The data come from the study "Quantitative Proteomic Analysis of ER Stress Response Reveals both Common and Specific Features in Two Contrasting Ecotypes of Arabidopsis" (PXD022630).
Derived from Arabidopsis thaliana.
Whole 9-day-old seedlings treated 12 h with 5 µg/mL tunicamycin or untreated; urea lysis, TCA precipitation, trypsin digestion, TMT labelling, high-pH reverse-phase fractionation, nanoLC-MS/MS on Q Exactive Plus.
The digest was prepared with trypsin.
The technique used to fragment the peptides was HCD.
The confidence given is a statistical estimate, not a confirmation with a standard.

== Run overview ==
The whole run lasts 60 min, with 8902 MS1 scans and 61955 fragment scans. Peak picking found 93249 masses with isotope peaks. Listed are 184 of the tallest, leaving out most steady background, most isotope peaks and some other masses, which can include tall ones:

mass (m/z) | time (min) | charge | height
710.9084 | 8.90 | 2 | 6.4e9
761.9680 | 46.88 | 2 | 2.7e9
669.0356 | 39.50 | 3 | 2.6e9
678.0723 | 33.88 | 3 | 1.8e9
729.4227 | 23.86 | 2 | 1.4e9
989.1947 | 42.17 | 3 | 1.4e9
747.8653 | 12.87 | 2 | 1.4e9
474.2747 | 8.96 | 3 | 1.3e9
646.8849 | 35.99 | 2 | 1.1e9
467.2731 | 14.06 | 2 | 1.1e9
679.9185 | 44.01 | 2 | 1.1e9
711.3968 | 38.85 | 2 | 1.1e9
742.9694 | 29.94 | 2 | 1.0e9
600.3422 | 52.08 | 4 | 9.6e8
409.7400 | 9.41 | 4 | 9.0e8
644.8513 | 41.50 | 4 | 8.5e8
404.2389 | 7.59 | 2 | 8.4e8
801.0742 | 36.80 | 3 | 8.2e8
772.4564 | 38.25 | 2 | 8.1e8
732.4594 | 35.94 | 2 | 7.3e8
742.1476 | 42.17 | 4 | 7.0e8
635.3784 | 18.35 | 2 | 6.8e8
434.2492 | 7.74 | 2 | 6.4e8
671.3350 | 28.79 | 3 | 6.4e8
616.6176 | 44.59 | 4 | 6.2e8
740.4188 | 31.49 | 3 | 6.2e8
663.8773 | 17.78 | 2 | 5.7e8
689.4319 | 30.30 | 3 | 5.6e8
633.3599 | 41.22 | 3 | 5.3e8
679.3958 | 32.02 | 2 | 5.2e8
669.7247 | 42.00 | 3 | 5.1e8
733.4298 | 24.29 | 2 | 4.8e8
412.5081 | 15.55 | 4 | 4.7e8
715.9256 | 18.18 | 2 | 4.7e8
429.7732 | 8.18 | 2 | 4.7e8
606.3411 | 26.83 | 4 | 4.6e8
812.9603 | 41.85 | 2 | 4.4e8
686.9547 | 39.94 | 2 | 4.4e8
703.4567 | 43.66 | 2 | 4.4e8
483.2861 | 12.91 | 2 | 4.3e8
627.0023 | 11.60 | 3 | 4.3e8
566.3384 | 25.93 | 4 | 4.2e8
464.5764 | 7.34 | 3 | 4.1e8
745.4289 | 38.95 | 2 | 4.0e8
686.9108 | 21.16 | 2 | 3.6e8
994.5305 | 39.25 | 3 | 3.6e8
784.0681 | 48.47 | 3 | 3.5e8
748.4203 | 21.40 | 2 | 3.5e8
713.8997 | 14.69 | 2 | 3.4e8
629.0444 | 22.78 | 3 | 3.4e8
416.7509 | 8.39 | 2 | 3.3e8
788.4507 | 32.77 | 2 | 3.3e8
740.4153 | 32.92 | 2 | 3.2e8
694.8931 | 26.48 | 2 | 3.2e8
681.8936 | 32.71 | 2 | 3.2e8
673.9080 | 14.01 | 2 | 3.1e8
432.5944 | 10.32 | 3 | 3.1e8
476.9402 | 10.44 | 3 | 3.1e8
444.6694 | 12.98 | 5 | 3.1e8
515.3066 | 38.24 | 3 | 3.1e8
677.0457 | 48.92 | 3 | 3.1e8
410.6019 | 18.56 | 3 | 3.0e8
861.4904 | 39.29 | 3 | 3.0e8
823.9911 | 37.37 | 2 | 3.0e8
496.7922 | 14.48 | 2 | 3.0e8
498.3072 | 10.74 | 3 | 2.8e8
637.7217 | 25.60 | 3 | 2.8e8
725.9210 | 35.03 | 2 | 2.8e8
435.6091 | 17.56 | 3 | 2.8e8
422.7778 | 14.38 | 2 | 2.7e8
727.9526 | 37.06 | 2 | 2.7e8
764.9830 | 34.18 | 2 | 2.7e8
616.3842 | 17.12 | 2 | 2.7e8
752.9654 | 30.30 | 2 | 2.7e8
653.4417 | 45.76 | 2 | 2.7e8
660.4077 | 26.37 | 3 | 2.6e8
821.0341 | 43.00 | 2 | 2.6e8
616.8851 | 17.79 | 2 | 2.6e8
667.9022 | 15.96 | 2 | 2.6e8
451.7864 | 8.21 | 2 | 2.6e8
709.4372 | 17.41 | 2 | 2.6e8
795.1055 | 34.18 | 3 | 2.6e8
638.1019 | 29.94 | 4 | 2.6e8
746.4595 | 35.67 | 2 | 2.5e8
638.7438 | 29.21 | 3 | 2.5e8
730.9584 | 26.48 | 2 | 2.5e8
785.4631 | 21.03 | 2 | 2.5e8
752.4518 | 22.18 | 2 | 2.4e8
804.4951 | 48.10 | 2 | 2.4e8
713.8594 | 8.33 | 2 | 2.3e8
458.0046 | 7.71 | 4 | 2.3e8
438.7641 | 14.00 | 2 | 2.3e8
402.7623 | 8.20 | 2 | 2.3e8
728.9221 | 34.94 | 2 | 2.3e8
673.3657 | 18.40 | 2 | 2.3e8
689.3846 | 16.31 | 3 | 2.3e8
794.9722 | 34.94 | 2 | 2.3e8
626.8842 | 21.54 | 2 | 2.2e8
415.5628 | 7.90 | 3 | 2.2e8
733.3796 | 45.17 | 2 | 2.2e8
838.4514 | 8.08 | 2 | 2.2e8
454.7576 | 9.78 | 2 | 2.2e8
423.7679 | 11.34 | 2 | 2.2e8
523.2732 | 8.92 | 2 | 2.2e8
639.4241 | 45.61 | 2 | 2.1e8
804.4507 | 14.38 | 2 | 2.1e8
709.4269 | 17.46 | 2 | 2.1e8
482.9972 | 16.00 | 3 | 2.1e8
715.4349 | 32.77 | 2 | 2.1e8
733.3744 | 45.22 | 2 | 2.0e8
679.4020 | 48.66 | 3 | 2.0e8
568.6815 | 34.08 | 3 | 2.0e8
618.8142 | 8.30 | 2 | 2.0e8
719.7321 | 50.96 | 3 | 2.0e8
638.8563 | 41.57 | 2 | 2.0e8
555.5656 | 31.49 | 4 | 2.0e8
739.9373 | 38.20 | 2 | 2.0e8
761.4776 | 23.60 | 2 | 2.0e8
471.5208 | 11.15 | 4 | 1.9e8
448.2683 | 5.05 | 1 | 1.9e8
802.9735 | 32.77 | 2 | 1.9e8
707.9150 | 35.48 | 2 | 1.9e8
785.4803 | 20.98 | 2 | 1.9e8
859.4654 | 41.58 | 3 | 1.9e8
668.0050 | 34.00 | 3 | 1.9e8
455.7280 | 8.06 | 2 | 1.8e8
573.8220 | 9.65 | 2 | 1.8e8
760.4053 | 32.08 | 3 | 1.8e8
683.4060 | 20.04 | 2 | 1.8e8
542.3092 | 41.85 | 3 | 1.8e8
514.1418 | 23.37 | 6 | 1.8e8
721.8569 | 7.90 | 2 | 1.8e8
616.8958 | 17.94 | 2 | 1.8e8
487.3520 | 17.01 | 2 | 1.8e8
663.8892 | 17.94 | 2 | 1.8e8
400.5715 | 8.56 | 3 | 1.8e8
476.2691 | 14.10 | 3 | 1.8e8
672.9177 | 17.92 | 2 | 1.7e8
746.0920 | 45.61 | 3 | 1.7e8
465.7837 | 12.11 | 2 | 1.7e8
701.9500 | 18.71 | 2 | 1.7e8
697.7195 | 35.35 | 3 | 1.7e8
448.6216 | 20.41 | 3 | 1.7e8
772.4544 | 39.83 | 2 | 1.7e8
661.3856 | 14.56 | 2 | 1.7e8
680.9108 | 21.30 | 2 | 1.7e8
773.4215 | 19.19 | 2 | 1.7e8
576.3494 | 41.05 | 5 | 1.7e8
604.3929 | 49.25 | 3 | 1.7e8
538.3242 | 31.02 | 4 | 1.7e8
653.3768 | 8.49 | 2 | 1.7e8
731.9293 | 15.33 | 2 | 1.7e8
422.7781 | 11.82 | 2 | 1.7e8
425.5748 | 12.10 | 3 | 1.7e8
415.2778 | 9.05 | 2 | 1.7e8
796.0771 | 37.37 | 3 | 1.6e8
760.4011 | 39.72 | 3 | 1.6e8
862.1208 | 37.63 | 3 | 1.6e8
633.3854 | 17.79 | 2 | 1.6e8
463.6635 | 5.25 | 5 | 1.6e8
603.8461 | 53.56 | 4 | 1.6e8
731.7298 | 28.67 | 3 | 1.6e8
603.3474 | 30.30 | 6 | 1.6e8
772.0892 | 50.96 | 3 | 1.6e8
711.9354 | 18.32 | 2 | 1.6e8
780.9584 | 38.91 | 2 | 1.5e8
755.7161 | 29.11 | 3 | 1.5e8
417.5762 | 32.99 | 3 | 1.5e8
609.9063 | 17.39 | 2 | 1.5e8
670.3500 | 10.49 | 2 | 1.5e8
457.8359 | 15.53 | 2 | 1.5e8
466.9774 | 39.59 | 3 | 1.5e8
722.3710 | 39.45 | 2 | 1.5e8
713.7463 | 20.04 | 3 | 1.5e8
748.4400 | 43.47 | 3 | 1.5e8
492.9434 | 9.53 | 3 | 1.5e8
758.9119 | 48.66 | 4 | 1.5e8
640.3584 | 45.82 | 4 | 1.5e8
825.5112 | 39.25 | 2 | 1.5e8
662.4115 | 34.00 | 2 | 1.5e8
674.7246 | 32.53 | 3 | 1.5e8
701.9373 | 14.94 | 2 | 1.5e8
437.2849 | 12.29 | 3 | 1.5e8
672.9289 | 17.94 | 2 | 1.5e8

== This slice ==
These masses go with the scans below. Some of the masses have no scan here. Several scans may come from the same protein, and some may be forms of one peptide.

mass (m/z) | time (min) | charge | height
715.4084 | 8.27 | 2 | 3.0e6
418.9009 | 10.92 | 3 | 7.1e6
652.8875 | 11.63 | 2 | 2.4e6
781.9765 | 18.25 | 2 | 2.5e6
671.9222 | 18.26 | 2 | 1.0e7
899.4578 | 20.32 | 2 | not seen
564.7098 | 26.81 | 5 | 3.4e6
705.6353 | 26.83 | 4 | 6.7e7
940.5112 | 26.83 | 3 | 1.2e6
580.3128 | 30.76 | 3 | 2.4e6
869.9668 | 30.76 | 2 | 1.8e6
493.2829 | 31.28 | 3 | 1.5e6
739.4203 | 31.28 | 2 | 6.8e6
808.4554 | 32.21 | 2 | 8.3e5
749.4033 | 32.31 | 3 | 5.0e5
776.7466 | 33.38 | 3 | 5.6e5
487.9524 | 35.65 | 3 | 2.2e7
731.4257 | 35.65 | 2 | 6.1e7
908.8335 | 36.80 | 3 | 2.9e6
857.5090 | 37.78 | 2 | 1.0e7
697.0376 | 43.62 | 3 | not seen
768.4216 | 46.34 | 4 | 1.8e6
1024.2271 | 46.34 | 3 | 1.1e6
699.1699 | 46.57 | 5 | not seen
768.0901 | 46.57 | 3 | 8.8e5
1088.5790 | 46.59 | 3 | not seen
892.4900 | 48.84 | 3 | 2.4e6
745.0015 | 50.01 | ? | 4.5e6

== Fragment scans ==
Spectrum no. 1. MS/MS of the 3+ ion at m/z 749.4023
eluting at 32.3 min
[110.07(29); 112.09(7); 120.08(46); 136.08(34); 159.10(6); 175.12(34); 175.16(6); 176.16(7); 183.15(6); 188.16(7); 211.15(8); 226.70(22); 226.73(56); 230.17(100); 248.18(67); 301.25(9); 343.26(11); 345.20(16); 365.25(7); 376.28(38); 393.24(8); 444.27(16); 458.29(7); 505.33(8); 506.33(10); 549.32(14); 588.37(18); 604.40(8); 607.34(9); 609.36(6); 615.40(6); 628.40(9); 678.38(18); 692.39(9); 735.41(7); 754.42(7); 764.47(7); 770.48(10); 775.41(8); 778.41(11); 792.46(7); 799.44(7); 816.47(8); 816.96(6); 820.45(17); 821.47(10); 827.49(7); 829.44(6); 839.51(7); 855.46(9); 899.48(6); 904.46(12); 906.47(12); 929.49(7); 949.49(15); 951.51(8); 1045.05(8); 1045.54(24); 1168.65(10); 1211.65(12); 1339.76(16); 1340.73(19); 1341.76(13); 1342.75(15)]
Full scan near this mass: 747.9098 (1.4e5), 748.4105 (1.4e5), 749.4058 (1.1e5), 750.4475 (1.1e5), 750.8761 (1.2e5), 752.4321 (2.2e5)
Peak assignments: 112.09 imm(R-NH3), 120.08 imm(F), 136.08 imm(Y), 175.12 y(1), 230.17 whole tag, 345.20 b(1), 444.27 b(2), 607.34 b(3), 692.39 y(5), 754.42 b(4), 820.45 y(13)++, 855.46 b(5), 904.46 y(7), 906.47 b(13)++, 951.51 y(15)++, 1168.65 b(8)-H2O, 1211.65 y(10)-NH3, 1342.75 b(9)
Likeliest peptide: (+229.16)-DVYFTYPARPDEQIFR
Confidence: 99%
From: ABC transporter B family member 4 (ABCB4, O80725)

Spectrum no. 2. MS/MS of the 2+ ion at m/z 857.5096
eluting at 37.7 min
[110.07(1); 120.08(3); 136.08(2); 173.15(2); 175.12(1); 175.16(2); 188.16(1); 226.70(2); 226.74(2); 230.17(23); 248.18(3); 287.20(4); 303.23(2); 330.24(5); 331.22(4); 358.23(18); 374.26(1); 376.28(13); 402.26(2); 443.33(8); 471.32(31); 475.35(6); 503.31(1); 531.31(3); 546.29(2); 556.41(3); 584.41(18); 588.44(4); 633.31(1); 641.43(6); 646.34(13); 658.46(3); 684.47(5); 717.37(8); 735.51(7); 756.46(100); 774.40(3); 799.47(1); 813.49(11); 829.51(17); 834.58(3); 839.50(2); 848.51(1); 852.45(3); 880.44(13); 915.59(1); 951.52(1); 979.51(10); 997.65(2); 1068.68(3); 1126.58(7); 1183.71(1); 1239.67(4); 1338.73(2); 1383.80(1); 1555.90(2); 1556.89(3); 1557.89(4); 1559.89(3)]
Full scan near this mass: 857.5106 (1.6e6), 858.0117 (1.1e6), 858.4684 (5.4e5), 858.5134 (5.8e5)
Peak assignments: 120.08 imm(F), 136.08 imm(Y), 230.17 whole tag, 303.23 a(1), 331.22 b(1), 374.26 a(2), 376.28 y(1), 402.26 b(2), 475.35 y(2), 503.31 a(3), 531.31 b(3), 588.44 y(3), 646.34 b(4), 717.37 b(5), 735.51 y(4), 834.58 y(5), 852.45 a(6), 880.44 b(6), 951.52 a(7), 979.51 b(7), 997.65 y(6), 1068.68 y(7), 1126.58 b(8), 1183.71 y(8), 1239.67 b(9), 1338.73 b(10), 1383.80 y(10)
Likeliest peptide: (+229.16)-TAEDAYVFLVK(+229.16)
Confidence: 99%
From: Serine carboxypeptidase-like 26 (SCPL26, Q9ZQQ0)

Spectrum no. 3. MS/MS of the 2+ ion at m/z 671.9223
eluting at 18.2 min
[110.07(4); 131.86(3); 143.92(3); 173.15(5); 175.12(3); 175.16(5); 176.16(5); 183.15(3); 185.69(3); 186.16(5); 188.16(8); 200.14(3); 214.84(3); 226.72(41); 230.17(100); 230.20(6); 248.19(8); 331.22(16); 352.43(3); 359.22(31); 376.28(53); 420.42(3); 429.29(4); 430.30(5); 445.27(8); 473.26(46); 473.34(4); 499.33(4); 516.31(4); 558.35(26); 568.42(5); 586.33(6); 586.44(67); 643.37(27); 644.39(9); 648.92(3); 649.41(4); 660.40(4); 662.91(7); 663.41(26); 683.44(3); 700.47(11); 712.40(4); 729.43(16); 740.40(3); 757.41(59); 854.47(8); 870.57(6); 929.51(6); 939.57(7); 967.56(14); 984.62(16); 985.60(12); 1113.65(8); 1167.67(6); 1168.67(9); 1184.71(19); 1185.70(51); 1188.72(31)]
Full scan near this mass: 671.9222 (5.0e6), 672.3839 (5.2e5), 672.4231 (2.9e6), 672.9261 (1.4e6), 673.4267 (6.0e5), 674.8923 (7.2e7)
Peak assignments: 230.17 whole tag, 331.22 a(1), 359.22 b(1), 376.28 y(1), 445.27 a(2), 473.26 b(2), 558.35 a(3), 568.42 y(3)-H2O, 586.44 y(3), 643.37 b(4), 662.91 precursor-H2O++, 663.41 precursor-NH3++, 683.44 y(4)-NH3, 700.47 y(4), 729.43 a(5), 740.40 b(5)-NH3, 757.41 b(5), 854.47 b(6), 870.57 y(6), 939.57 a(7), 967.56 b(7), 984.62 y(7)
Likeliest peptide: (+229.16)-ENIGNPLK(+229.16)
Confidence: 99%
From: hypothetical protein (AXX17_At4g13890, A0A178UWW4)

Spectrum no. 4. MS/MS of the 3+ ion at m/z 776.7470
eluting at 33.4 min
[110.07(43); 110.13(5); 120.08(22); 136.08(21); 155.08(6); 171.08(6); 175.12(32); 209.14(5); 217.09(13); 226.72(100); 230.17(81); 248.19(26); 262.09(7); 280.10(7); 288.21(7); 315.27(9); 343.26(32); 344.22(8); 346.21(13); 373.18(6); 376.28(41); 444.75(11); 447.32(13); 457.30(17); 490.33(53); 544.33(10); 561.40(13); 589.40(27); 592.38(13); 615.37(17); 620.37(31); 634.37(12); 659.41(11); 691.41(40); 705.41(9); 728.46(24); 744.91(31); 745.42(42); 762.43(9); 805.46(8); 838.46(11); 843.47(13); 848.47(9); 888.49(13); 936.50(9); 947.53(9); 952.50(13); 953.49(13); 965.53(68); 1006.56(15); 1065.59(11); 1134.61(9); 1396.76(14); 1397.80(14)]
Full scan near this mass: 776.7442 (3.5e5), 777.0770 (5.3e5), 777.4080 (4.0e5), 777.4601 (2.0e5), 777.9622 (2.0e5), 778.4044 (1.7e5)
Peak assignments: 136.08 imm(Y), 175.12 y(1), 230.17 whole tag, 288.21 y(2), 457.30 b(2), 544.33 y(4), 592.38 a(3), 615.37 y(5), 620.37 b(3), 691.41 b(4), 728.46 y(6), 838.46 b(5), 843.47 y(7), 888.49 b(6)-CH4SO, 936.50 y(15)++, 952.50 b(6), 953.49 b(6) 13C, 1006.56 y(8), 1065.59 b(7), 1134.61 y(9)
Likeliest peptide: (+229.16)-VQYAM(+15.99)NLEQYDIAQQLR
Confidence: 99%
From: Clp protease adapter protein ClpF, chloroplastic (CLPF, Q67Y99)
Probable co-eluting peptide: (+229.16)-LFVPYAEEK(+229.16) (2+), giving 376.28 y(1), 490.33 b(2), 589.40 b(3), 634.37 y(3), 705.41 y(4), 965.53 y(6)

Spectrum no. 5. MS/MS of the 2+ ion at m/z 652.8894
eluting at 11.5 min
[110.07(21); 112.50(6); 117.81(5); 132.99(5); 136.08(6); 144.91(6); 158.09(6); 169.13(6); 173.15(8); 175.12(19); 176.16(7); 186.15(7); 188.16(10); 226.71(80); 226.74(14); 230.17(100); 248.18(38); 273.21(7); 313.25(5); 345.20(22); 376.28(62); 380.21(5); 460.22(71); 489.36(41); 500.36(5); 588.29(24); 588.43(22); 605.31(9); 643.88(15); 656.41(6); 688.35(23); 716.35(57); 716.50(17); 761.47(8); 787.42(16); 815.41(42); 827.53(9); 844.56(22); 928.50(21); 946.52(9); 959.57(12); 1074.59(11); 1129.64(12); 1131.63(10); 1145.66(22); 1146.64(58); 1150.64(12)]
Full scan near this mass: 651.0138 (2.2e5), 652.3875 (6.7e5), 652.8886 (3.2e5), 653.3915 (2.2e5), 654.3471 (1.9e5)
Peak assignments: 230.17 whole tag, 345.20 b(1), 376.28 y(1), 460.22 b(2), 489.36 y(2), 588.29 b(3), 588.43 y(3), 643.88 precursor-NH3++, 688.35 a(4), 716.35 b(4), 716.50 y(4), 787.42 a(5), 815.41 b(5), 827.53 y(5)-NH3, 844.56 y(5), 928.50 b(6), 959.57 y(6)
Likeliest peptide: (+229.16)-DDQQVLK(+229.16) picked at isotope +1
Confidence: 90%
From: HnRNP-like protein (At4g26650, Q9SU99)

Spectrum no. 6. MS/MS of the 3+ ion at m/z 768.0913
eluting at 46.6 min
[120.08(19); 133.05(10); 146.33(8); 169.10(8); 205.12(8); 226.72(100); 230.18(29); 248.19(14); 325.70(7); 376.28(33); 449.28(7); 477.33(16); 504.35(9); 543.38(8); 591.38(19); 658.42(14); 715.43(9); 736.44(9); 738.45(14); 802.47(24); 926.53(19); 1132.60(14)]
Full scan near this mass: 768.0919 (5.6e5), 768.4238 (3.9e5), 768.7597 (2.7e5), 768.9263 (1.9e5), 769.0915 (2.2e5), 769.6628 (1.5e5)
Peak assignments: -
Likeliest peptide: no peptide assigned

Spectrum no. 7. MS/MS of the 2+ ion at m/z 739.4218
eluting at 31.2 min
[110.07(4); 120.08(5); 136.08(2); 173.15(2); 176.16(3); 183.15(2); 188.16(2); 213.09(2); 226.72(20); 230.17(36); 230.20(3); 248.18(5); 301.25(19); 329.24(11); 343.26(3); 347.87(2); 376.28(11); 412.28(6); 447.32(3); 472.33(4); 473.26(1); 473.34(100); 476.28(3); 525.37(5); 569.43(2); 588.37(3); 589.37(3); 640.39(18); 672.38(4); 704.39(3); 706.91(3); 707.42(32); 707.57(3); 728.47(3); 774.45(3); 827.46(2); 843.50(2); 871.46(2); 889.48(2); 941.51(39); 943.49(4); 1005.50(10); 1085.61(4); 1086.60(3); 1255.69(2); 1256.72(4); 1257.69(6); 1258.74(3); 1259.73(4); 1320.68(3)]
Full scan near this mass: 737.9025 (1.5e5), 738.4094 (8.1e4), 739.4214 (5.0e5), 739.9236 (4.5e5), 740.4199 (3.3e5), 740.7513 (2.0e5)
Peak assignments: 213.09 internal-DP, 230.17 whole tag, 301.25 a(1), 329.24 b(1), 376.28 y(1), 412.28 b(2)-CH4SO, 473.34 y(2), 476.28 b(2), 525.37 b(3)-CH4SO, 588.37 y(3), 589.37 b(3), 640.39 b(4)-CH4SO, 704.39 b(4), 707.42 precursor-CH4SO++, 774.45 y(4), 871.46 y(5)-H2O, 889.48 y(5), 941.51 b(6)-CH4SO, 1005.50 b(6), 1085.61 y(7)-CH4SO, 1086.60 y(7)-CH4SO 13C
Likeliest peptide: (+229.16)-VM(+15.99)LDWDPK(+229.16)
Confidence: 99%
From: Small ribosomal subunit protein uS3y (RPS3B, Q9M339)

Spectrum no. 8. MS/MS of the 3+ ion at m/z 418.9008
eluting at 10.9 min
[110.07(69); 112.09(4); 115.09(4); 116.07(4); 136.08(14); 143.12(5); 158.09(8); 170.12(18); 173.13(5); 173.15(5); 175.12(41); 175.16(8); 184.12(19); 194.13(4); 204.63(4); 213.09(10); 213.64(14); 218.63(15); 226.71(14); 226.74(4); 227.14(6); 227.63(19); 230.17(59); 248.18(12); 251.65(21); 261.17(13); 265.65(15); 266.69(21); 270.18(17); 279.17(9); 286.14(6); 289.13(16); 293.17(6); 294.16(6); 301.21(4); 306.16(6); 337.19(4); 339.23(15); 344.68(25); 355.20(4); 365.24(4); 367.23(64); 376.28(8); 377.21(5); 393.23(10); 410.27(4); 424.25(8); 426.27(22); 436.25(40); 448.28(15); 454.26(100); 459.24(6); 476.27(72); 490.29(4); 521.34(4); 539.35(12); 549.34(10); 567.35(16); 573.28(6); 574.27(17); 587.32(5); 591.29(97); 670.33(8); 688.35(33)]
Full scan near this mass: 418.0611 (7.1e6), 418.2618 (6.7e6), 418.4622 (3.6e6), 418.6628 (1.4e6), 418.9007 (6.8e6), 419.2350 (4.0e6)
Peak assignments: 110.07 imm(H), 112.09 imm(R-NH3), 158.09 y(1)-NH3, 175.12 y(1), 184.12 b(1)++, 213.09 internal-PD, 218.63 b(2)-H2O++, 227.63 b(2)++, 230.17 whole tag, 286.14 internal-DGL, 289.13 y(2)-NH3, 306.16 y(2), 339.23 a(1), 344.68 y(6)++, 367.23 b(1), 426.27 a(2), 436.25 b(2)-H2O, 454.26 b(2), 459.24 y(4)-NH3, 476.27 y(4), 539.35 a(3), 549.34 b(3)-H2O, 567.35 b(3), 573.28 y(5)-H2O, 574.27 y(5)-NH3, 591.29 y(5), 670.33 y(6)-H2O, 688.35 y(6)
Likeliest peptide: (+229.16)-HSLPDGLMR
Confidence: 90%
From: Adenosylhomocysteinase 1 (SAHH1, O23255) (or a close relative)

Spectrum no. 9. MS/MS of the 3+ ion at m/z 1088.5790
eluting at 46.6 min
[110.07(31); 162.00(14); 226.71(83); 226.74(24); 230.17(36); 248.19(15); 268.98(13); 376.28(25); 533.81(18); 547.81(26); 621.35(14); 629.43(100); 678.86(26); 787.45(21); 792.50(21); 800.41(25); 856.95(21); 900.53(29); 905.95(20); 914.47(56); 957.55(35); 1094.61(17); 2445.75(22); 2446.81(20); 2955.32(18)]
Peak assignments: 110.07 imm(H), 230.17 whole tag, 376.28 y(1), 547.81 b(8)++, 621.35 b(9)++, 629.43 y(4), 678.86 b(10)++, 787.45 b(5), 792.50 y(5), 800.41 b(12)++, 856.95 b(13)++, 900.53 b(6), 905.95 b(14)-NH3++, 914.47 b(14)++, 957.55 b(7), 1094.61 b(8)
Likeliest peptide: (+229.16)-AIVC(+57.02)NIGHFDNEIDMLGLETYPGVK(+229.16)
Confidence: 99%
From: Adenosylhomocysteinase 1 (SAHH1, O23255) (or a close relative)

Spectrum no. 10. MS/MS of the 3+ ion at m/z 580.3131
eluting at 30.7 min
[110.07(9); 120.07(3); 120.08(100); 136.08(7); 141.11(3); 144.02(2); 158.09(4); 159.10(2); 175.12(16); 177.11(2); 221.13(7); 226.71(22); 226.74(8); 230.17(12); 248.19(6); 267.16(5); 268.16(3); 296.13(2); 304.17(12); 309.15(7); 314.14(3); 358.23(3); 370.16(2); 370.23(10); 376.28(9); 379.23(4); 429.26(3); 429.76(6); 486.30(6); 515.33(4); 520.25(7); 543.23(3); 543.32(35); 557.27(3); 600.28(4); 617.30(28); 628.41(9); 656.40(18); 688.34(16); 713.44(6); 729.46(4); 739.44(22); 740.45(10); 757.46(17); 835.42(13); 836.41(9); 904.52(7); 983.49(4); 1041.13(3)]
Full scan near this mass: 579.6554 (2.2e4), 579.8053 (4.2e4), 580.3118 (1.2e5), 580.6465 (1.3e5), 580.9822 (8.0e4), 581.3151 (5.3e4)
Peak assignments: 120.08 imm(F), 158.09 y(1)-NH3, 175.12 y(1), 230.17 whole tag, 296.13 internal-PSE-H2O, 304.17 y(2), 309.15 y(5)++, 314.14 internal-PSE, 358.23 b(1), 486.30 b(3), 515.33 a(4), 520.25 y(4), 543.32 b(4), 600.28 y(5)-NH3, 617.30 y(5), 628.41 a(5), 656.40 b(5), 688.34 y(6), 729.46 a(6), 739.44 b(6)-H2O, 740.45 b(6)-H2O 13C, 757.46 b(6), 904.52 b(7)
Likeliest peptide: (+229.16)-QAGGLTFFAPSEER
Confidence: 99%
From: ATP-dependent zinc metalloprotease FTSH 1, chloroplastic (FTSH1, Q39102) (or a close relative)

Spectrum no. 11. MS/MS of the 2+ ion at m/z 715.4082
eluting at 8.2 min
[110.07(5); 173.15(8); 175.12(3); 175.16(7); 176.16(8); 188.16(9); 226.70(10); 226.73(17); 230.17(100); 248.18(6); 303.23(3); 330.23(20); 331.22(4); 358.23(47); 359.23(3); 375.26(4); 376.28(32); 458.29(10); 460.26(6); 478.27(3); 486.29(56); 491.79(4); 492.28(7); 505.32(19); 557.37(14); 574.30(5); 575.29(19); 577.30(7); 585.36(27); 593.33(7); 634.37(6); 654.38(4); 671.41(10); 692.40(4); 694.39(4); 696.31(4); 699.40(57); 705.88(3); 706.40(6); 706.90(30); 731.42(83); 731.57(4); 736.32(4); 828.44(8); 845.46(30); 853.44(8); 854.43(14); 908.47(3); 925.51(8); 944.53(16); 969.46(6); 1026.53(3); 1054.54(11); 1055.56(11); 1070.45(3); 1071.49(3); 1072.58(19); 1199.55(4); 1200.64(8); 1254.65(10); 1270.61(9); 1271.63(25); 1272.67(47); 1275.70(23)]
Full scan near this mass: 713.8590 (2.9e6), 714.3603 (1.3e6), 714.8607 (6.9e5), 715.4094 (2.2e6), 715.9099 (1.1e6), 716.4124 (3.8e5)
Peak assignments: 230.17 whole tag, 330.23 a(1), 358.23 b(1), 359.23 b(1) 13C, 376.28 y(1), 458.29 a(2), 486.29 b(2), 505.32 y(2), 557.37 a(3), 585.36 b(3), 634.37 y(3), 671.41 a(4), 699.40 b(4), 706.40 precursor-H2O++, 706.90 precursor-NH3++, 731.42 y(4), 828.44 y(5)-NH3, 845.46 y(5), 908.47 b(6)-NH3, 925.51 b(6), 944.53 y(6), 1026.53 a(7), 1054.54 b(7), 1055.56 y(7)-NH3, 1072.58 y(7)
Likeliest peptide: (+229.16)-QQVNPEEK(+229.16)
Confidence: 90%
From: hypothetical protein (AXX17_At4g13890, A0A178UWW4)

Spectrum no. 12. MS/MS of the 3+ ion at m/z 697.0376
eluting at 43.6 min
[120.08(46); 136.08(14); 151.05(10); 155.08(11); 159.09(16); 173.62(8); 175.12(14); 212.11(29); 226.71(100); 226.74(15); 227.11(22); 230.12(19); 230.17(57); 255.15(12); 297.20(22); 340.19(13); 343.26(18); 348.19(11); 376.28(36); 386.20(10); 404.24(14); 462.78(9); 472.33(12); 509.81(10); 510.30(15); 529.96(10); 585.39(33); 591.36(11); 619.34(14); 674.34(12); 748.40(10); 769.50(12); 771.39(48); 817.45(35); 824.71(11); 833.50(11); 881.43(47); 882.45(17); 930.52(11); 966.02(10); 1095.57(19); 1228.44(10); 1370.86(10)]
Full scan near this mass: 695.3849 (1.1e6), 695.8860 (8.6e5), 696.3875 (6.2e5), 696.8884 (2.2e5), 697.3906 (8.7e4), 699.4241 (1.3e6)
Peak assignments: 120.08 imm(F), 159.09 imm(W), 175.12 y(1), 212.11 internal-PGG, 230.17 whole tag, 255.15 y(2)-NH3, 340.19 internal-IPE, 343.26 b(1), 386.20 y(6)++, 591.36 a(3), 619.34 b(3), 674.34 y(5), 748.40 b(4)-H2O, 771.39 y(6), 817.45 b(5)-CH4SO, 881.43 b(5), 930.52 b(6)-CH4SO, 1095.57 y(10)
Likeliest peptide: (+229.16)-LM(+15.99)EFDLPGGIPESWPR
Confidence: 90%
From: Adenylate kinase 1, chloroplastic (ADK, Q9ZUU1)

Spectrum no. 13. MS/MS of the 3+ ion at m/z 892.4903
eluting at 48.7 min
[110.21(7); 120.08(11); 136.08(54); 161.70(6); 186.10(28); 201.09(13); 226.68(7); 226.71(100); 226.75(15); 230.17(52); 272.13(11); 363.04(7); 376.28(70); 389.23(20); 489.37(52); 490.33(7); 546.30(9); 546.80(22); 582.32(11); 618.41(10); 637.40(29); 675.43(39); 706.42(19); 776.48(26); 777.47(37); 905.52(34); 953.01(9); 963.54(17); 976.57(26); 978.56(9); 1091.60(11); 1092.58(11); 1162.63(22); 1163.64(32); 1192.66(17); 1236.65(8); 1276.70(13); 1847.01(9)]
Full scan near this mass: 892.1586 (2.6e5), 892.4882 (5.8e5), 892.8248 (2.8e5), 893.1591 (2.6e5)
Peak assignments: 136.08 imm(Y), 230.17 whole tag, 376.28 y(1), 618.41 y(3), 675.43 y(4), 777.47 b(5), 963.54 b(6), 1092.58 b(7), 1163.64 b(8)
Likeliest peptide: (+229.16)-LYASLWEAEHWATRGGLEK(+229.16)
Confidence: 90%
From: Probable xyloglucan endotransglucosylase/hydrolase protein 17 (XTH17, O80803) (or a close relative)

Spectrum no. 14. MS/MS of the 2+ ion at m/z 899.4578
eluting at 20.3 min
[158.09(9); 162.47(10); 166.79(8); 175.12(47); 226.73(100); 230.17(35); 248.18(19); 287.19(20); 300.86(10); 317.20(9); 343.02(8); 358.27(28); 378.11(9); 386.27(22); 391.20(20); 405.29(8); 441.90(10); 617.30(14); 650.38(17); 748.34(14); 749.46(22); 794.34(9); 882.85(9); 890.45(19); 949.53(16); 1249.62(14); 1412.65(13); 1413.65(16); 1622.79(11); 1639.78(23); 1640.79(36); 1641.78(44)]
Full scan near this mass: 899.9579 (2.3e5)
Peak assignments: 158.09 y(1)-NH3, 175.12 y(1), 230.17 whole tag, 287.19 b(1), 358.27 a(2), 386.27 b(2), 391.20 y(3), 617.30 y(5), 650.38 b(4), 748.34 y(6), 749.46 b(5), 890.45 precursor-H2O++, 949.53 b(7), 1412.65 y(12), 1413.65 y(12) 13C
Likeliest peptide: (+229.16)-GVYTVAETMPESER
Confidence: 99%
From: AT1g27100/T7N9_16 (At5g54855, Q94EJ3)

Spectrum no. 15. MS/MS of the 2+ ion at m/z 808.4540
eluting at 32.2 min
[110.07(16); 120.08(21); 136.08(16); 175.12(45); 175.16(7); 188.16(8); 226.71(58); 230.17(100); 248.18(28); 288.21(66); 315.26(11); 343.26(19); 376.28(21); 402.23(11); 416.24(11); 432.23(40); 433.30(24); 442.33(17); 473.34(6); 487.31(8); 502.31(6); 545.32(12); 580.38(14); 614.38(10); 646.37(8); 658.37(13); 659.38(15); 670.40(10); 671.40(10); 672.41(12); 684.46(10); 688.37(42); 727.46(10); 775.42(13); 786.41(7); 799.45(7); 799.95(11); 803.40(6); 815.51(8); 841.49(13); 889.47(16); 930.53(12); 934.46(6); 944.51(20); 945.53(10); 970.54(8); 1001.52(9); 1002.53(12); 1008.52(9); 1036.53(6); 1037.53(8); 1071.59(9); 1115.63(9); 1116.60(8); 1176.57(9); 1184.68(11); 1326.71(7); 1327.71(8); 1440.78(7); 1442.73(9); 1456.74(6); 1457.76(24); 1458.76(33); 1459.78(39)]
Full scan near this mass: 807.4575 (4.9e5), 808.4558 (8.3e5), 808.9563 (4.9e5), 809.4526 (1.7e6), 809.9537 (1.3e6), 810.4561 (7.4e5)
Peak assignments: 120.08 imm(F), 230.17 whole tag, 376.28 y(1), 432.23 b(2), 433.30 y(2), 545.32 b(3), 580.38 y(3), 646.37 b(4), 727.46 y(4), 775.42 b(5), 799.45 precursor-H2O++, 799.95 precursor-NH3++, 841.49 y(5), 889.47 b(6), 970.54 y(6), 1036.53 b(7), 1037.53 b(7) 13C, 1071.59 y(7), 1184.68 y(8)
Likeliest peptide: (+229.16)-SDITENFFGK(+229.16)
Confidence: 99%
From: At5g11730 (At5g11730, Q9LYF7)
Probable co-eluting peptide: (+229.16)-LVLEMNGEVVER (2+), giving 175.12 y(1), 442.33 b(2), 502.31 y(4), 684.46 b(4), 688.37 y(6), 815.51 b(5), 1115.63 b(8)

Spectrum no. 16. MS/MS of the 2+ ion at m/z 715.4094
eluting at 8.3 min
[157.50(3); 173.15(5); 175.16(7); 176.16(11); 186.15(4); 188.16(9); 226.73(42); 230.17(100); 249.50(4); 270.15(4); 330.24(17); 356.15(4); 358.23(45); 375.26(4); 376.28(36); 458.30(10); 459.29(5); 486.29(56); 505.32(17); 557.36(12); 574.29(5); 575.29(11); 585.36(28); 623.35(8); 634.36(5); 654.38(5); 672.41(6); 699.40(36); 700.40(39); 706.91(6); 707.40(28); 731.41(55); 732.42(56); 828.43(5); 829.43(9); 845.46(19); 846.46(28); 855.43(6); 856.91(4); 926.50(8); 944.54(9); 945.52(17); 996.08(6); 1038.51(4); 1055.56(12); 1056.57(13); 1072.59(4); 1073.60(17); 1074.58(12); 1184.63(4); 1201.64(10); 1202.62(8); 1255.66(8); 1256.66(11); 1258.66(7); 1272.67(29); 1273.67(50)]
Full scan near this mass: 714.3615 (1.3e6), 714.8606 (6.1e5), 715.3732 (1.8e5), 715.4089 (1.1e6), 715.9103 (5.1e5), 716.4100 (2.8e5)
Same precursor as scan 11 and at about the same time. Shared peaks include scan 11's b(4), y(1), y(2), y(3), y(4), y(5), y(6) and y(7).
Peak assignments: 230.17 whole tag, 330.24 a(1), 356.15 internal-PEE, 358.23 b(1), 376.28 y(1), 458.30 a(2), 459.29 a(2) 13C, 486.29 b(2), 505.32 y(2), 557.36 a(3), 585.36 b(3), 634.36 y(3), 699.40 b(4), 731.41 y(4), 828.43 y(5)-NH3, 845.46 y(5), 944.54 y(6), 1055.56 y(7)-NH3, 1056.57 y(7)-NH3 13C, 1072.59 y(7)
Likeliest peptide: (+229.16)-QQVNPEEK(+229.16)
Confidence: 99%
From: hypothetical protein (AXX17_At4g13890, A0A178UWW4)

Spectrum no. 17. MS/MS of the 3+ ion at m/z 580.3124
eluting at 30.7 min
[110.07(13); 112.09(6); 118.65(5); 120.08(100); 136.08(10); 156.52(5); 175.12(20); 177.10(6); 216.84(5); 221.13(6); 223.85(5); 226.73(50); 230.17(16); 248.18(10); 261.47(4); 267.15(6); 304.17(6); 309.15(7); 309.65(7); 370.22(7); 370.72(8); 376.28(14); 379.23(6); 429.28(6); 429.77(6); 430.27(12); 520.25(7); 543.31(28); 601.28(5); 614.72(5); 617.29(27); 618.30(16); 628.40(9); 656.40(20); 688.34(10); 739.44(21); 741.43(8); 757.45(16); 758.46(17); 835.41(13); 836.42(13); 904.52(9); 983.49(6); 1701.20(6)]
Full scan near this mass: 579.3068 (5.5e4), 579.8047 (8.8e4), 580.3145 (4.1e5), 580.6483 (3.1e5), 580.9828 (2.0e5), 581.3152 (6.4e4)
Same precursor as scan 10 and at about the same time. The peaks in common include that scan's b(6), b(7), y(1), y(2), y(4), y(5), y(5)++ and y(6).
Peak assignments: 112.09 imm(R-NH3), 120.08 imm(F), 175.12 y(1), 230.17 whole tag, 304.17 y(2), 309.15 y(5)++, 429.28 b(2), 520.25 y(4), 543.31 b(4), 617.29 y(5), 618.30 y(11)-H2O++, 628.40 a(5), 656.40 b(5), 688.34 y(6), 739.44 b(6)-H2O, 757.45 b(6), 835.41 y(7), 836.42 y(7) 13C, 904.52 b(7)
Likeliest peptide: (+229.16)-QAGGLTFFAPSEER
Confidence: 99%
From: ATP-dependent zinc metalloprotease FTSH 1, chloroplastic (FTSH1, Q39102) (or a close relative)

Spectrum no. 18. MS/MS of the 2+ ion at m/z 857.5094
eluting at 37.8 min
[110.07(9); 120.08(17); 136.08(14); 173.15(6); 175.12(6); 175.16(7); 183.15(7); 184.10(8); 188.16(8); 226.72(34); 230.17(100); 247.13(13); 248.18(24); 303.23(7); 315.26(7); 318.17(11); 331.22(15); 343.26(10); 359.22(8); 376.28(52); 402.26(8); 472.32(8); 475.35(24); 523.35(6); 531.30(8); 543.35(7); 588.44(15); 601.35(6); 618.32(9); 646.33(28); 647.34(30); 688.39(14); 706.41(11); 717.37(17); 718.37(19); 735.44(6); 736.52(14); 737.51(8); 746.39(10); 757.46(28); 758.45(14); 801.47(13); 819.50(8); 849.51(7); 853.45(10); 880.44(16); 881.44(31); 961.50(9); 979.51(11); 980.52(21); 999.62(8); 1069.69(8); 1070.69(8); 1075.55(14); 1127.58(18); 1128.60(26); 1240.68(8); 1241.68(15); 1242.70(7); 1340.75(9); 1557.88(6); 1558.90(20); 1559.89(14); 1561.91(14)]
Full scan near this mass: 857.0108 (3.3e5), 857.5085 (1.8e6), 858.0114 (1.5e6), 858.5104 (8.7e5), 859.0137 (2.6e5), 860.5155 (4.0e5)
The same precursor as scan 2 and at about the same time. The peaks in common include scan 2's b(2), b(3), b(4), b(6), b(7), y(1), y(2) and y(3).
Peak assignments: 120.08 imm(F), 136.08 imm(Y), 230.17 whole tag, 303.23 a(1), 331.22 b(1), 376.28 y(1), 402.26 b(2), 475.35 y(2), 531.30 b(3), 588.44 y(3), 646.33 b(4), 880.44 b(6), 961.50 b(7)-H2O, 979.51 b(7)
Likeliest peptide: (+229.16)-TAEDAYVFLVK(+229.16)
Confidence: 99%
From: Serine carboxypeptidase-like 26 (SCPL26, Q9ZQQ0)

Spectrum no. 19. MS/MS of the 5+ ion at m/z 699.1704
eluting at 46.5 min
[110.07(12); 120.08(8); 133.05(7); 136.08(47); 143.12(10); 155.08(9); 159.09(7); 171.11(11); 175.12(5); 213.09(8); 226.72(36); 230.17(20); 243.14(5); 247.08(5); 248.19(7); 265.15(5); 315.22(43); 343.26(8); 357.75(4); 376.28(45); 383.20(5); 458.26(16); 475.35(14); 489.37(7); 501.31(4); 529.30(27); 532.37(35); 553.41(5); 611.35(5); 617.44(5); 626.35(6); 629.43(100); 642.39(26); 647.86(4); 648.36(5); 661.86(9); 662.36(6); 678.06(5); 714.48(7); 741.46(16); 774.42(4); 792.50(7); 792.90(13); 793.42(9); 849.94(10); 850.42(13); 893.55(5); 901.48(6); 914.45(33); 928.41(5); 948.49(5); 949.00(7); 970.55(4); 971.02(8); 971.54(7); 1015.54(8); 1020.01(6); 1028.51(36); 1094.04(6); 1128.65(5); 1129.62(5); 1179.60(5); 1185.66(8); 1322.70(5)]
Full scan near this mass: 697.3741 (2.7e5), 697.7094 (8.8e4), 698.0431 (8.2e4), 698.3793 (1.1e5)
Compared with scan 9, this peptide measures about 228.10 Da heavier. Recurring here: that scan's y(1), y(4) and y(5). Moved by the same mass, divided by the ion's charge: scan 9's b(5) to 1015.54 (b(7) here), b(7) to 1185.66 (b(9) here), b(8) to 1322.70 (b(10) here), b(8)++ to 661.86 (b(10)++ here), b(10)++ to 792.90 (b(12)++ here).
Peak assignments: 110.07 imm(H), 120.08 imm(F), 133.05 imm(C(cam)), 136.08 imm(Y), 143.12 internal-IG-CO, 155.08 internal-PG, 171.11 internal-IG, 230.17 whole tag, 243.14 internal-EI, 247.08 internal-DM, 315.22 y(4)++, 376.28 y(1), 458.26 b(2), 475.35 y(2), 501.31 a(3), 529.30 b(3), 532.37 y(3), 629.43 y(4), 642.39 b(4), 661.86 b(10)++, 662.36 b(10)++ 13C, 741.46 b(5), 792.50 y(5), 792.90 b(12)++, 849.94 b(13)++, 893.55 y(6), 901.48 b(6), 914.45 b(14)++, 1015.54 b(7), 1020.01 b(16)-NH3++, 1028.51 b(16)++, 1094.04 b(17)++, 1185.66 b(9), 1322.70 b(10)
Likeliest peptide: (+229.16)-NNAIVC(+57.02)NIGHFDNEIDMLGLETYPGVK(+229.16)
Confidence: 99%
From: Adenosylhomocysteinase 1 (SAHH1, O23255) (or a close relative)

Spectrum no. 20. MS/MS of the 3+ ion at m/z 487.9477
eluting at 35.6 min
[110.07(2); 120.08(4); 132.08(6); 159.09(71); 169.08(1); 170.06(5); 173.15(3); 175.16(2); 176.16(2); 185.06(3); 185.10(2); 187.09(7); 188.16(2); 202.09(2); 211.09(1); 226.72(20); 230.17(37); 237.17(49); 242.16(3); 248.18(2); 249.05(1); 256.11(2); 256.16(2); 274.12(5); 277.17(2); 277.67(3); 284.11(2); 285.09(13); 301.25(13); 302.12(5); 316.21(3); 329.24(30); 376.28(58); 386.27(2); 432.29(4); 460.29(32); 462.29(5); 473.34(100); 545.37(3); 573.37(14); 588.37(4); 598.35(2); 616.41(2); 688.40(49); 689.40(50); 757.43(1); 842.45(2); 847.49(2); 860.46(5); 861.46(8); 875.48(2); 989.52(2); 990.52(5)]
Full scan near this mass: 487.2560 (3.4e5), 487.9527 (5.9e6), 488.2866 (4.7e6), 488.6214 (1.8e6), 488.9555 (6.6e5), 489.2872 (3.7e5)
Against scan 7, the neutral mass is about 16.01 Da lighter. Shared peaks include scan 7's b(1), y(1), y(2) and y(3). Moved by the same mass: that scan's b(2) to 460.29, b(3) to 573.37, b(4) to 688.40.
Peak assignments: 159.09 imm(W), 230.17 whole tag, 237.17 y(2)++, 274.12 internal-DW-CO, 301.25 a(1), 302.12 internal-DW, 329.24 b(1), 376.28 y(1), 432.29 a(2), 460.29 b(2), 473.34 y(2), 545.37 a(3), 573.37 b(3), 588.37 y(3), 688.40 b(4), 757.43 y(4)-NH3, 989.52 b(6)
Likeliest peptide: (+229.16)-VMLDWDPK(+229.16)
Confidence: 99%
From: Small ribosomal subunit protein uS3y (RPS3B, Q9M339)

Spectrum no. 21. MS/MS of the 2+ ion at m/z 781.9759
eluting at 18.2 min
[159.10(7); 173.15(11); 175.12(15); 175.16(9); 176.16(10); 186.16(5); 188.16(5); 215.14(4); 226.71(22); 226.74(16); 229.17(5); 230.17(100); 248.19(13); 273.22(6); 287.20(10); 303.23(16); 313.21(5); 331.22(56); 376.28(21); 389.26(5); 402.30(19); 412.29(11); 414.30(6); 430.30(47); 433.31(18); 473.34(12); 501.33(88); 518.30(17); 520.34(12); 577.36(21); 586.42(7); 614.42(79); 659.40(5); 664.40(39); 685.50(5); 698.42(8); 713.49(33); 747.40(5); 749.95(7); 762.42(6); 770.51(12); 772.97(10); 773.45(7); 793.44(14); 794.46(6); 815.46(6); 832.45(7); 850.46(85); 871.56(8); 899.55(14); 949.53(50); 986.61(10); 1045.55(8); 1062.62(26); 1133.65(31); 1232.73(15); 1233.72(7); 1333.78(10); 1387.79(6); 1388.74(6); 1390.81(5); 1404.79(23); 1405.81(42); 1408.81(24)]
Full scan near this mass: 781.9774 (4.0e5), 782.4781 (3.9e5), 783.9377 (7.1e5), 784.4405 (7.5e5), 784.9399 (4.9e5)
Peak assignments: 230.17 whole tag, 303.23 a(1), 331.22 b(1), 376.28 y(1), 402.30 a(2), 412.29 b(2)-H2O, 430.30 b(2), 433.31 y(2), 473.34 a(3), 501.33 b(3), 520.34 y(3), 577.36 y(4), 586.42 a(4), 614.42 b(4), 664.40 y(5), 685.50 a(5), 713.49 b(5), 770.51 b(6), 772.97 precursor-H2O++, 793.44 y(6), 794.46 y(6) 13C, 832.45 y(7)-H2O, 850.46 y(7), 871.56 a(7), 899.55 b(7), 949.53 y(8), 1062.62 y(9), 1133.65 y(10), 1232.73 y(11), 1233.72 y(11) 13C
Likeliest peptide: (+229.16)-TVALVGESGSGK(+229.16)
Confidence: 99%
From: ABC transporter B family member 4 (ABCB4, O80725) (or a close relative)

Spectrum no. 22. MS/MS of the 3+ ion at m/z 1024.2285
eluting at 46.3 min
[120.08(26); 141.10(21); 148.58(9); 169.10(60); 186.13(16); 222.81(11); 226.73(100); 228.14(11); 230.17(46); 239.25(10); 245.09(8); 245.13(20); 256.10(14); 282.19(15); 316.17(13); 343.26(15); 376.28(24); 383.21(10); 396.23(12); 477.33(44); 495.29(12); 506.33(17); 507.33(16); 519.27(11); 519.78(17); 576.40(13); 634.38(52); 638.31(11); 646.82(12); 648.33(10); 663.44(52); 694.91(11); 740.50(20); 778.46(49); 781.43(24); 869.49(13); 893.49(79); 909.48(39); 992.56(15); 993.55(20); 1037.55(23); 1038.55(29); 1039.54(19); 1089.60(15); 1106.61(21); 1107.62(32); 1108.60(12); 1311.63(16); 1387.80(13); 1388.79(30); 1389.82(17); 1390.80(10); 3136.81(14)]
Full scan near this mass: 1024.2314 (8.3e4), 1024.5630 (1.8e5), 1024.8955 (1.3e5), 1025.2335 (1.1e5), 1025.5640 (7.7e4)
Peak assignments: 120.08 imm(F), 141.10 internal-PA-CO, 169.10 internal-PA, 228.14 internal-IN, 230.17 whole tag, 245.13 internal-FP, 282.19 internal-PAI, 316.17 internal-FPA, 343.26 b(1), 376.28 y(1), 396.23 internal-PAIN, 477.33 y(2), 495.29 internal-PAINV, 506.33 b(2), 507.33 b(2) 13C, 576.40 y(3), 634.38 b(3), 663.44 y(4), 778.46 y(5), 781.43 b(4), 893.49 y(6), 909.48 b(5), 992.56 y(7), 993.55 y(7) 13C, 1037.55 b(6), 1038.55 b(6) 13C, 1039.54 b(6) 13C2, 1089.60 y(8)-NH3, 1106.61 y(8), 1107.62 y(8) 13C, 1108.60 y(8) 13C2, 1387.80 y(11), 1388.79 y(11) 13C
Likeliest peptide: (+229.16)-LYQM(+15.99)QQNGTLLFPAINVN(+0.98)DSVTK(+229.16) picked at isotope +1
Confidence: 90%
From: Adenosylhomocysteinase 1 (SAHH1, O23255)

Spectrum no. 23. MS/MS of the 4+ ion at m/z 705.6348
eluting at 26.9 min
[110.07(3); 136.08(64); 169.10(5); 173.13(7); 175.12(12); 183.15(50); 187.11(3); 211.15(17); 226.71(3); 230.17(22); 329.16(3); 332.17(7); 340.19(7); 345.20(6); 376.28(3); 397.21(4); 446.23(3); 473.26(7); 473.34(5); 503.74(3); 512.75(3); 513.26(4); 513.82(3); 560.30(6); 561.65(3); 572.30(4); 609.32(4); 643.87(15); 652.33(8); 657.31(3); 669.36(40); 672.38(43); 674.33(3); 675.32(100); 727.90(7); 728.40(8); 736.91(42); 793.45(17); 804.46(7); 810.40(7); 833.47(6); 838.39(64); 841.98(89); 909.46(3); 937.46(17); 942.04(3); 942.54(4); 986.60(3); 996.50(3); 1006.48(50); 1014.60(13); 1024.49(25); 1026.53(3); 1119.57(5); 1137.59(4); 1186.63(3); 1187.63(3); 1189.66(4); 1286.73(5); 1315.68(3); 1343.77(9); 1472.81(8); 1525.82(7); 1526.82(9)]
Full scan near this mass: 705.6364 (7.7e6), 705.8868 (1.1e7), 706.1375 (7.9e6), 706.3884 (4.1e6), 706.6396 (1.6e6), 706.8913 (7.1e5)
Peak assignments: 110.07 imm(H), 136.08 imm(Y), 169.10 internal-VS-H2O, 175.12 y(1), 183.15 internal-IP-CO, 187.11 internal-VS, 211.15 internal-IP, 230.17 whole tag, 340.19 internal-PIE, 345.20 b(1), 397.21 internal-PIEG, 473.26 b(2), 560.30 b(3), 561.65 y(12)+++, 572.30 y(4), 643.87 y(8)++, 652.33 y(5)-NH3, 657.31 b(4)-H2O, 669.36 y(5), 672.38 y(9)++, 675.32 b(4), 727.90 y(10)-H2O++, 728.40 y(10)-NH3++, 736.91 y(10)++, 793.45 y(11)++, 810.40 a(5), 833.47 y(12)-NH3++, 838.39 b(5), 841.98 y(12)++, 909.46 a(6), 937.46 b(6), 942.04 y(14)++, 942.54 y(14)++ 13C, 996.50 a(7), 1006.48 b(7)-H2O, 1024.49 b(7), 1119.57 b(8)-H2O, 1137.59 b(8), 1286.73 y(8), 1343.77 y(9), 1472.81 y(10)
Likeliest peptide: (+229.16)-DQSDYVSIPIEGPYK(+229.16)PPHYR
Confidence: 99%
From: Adenosylhomocysteinase 1 (SAHH1, O23255)

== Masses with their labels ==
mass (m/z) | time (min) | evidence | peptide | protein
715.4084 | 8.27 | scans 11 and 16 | (+229.16)-QQVNPEEK(+229.16) | hypothetical protein (A0A178UWW4)
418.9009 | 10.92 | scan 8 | (+229.16)-HSLPDGLMR | SAHH1 (or a close relative)
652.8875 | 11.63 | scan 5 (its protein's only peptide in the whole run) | (+229.16)-DDQQVLK(+229.16) picked at isotope +1 | HnRNP-like protein (Q9SU99) (rests on one peptide)
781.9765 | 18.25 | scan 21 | (+229.16)-TVALVGESGSGK(+229.16) | ABCB4 (or a close relative)
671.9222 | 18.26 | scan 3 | (+229.16)-ENIGNPLK(+229.16) | hypothetical protein (A0A178UWW4)
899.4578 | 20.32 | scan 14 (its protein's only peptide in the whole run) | (+229.16)-GVYTVAETMPESER | AT1g27100/T7N9_16 (Q94EJ3) (rests on one peptide)
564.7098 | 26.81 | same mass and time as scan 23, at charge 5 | (+229.16)-DQSDYVSIPIEGPYK(+229.16)PPHYR | SAHH1
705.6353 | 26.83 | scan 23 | (+229.16)-DQSDYVSIPIEGPYK(+229.16)PPHYR | SAHH1
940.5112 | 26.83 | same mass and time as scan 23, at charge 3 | (+229.16)-DQSDYVSIPIEGPYK(+229.16)PPHYR | SAHH1
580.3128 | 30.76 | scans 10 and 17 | (+229.16)-QAGGLTFFAPSEER | FTSH1 (or a close relative)
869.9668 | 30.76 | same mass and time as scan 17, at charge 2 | (+229.16)-QAGGLTFFAPSEER | FTSH1 (or a close relative)
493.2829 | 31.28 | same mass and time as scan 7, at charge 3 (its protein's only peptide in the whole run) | (+229.16)-VM(+15.99)LDWDPK(+229.16) | RPS3B (rests on one peptide)
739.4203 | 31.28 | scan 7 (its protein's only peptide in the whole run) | (+229.16)-VM(+15.99)LDWDPK(+229.16) | RPS3B (rests on one peptide)
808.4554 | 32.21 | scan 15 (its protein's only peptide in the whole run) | (+229.16)-SDITENFFGK(+229.16) | At5g11730 (Q9LYF7) (rests on one peptide)
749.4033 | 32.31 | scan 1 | (+229.16)-DVYFTYPARPDEQIFR | ABCB4
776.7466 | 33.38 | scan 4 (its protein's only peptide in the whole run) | (+229.16)-VQYAM(+15.99)NLEQYDIAQQLR | CLPF (rests on one peptide)
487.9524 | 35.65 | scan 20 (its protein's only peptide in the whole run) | (+229.16)-VMLDWDPK(+229.16) | RPS3B (rests on one peptide)
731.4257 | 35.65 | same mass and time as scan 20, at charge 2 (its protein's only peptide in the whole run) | (+229.16)-VMLDWDPK(+229.16) | RPS3B (rests on one peptide)
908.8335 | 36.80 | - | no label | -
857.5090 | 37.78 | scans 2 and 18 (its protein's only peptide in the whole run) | (+229.16)-TAEDAYVFLVK(+229.16) | SCPL26 (rests on one peptide)
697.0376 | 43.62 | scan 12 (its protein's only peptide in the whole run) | (+229.16)-LM(+15.99)EFDLPGGIPESWPR | ADK (rests on one peptide)
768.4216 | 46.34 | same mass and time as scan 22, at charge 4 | (+229.16)-LYQM(+15.99)QQNGTLLFPAINVN(+0.98)DSVTK(+229.16) picked at isotope +1 | SAHH1
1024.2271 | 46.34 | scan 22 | (+229.16)-LYQM(+15.99)QQNGTLLFPAINVN(+0.98)DSVTK(+229.16) picked at isotope +1 | SAHH1
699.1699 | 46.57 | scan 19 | (+229.16)-NNAIVC(+57.02)NIGHFDNEIDMLGLETYPGVK(+229.16) | SAHH1 (or a close relative)
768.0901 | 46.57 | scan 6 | no label | -
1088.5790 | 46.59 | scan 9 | (+229.16)-AIVC(+57.02)NIGHFDNEIDMLGLETYPGVK(+229.16) | SAHH1 (or a close relative)
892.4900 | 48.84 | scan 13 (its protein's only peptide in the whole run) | (+229.16)-LYASLWEAEHWATRGGLEK(+229.16) | XTH17 (or a close relative) (rests on one peptide)
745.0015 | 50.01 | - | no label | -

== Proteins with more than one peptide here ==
- Scans 1 and 21: 2 peptides of ABC transporter B family member 4 (ABCB4, O80725). These scans cover residues 388-403 and 1072-1083 of its 1286 residues. 1 of the peptides could also come from a close relative.
- Scans 3, 11 and 16: 2 peptides of hypothetical protein (AXX17_At4g13890, A0A178UWW4). These scans cover residues 139-146 and 163-170 of its 170 residues.
- Scans 8, 9, 19, 22 and 23: 5 peptides of Adenosylhomocysteinase 1 (SAHH1, O23255). These scans cover residues 213-235, 246-254, 341-367 and 465-484 of its 485 residues. 3 of the peptides could also come from a close relative.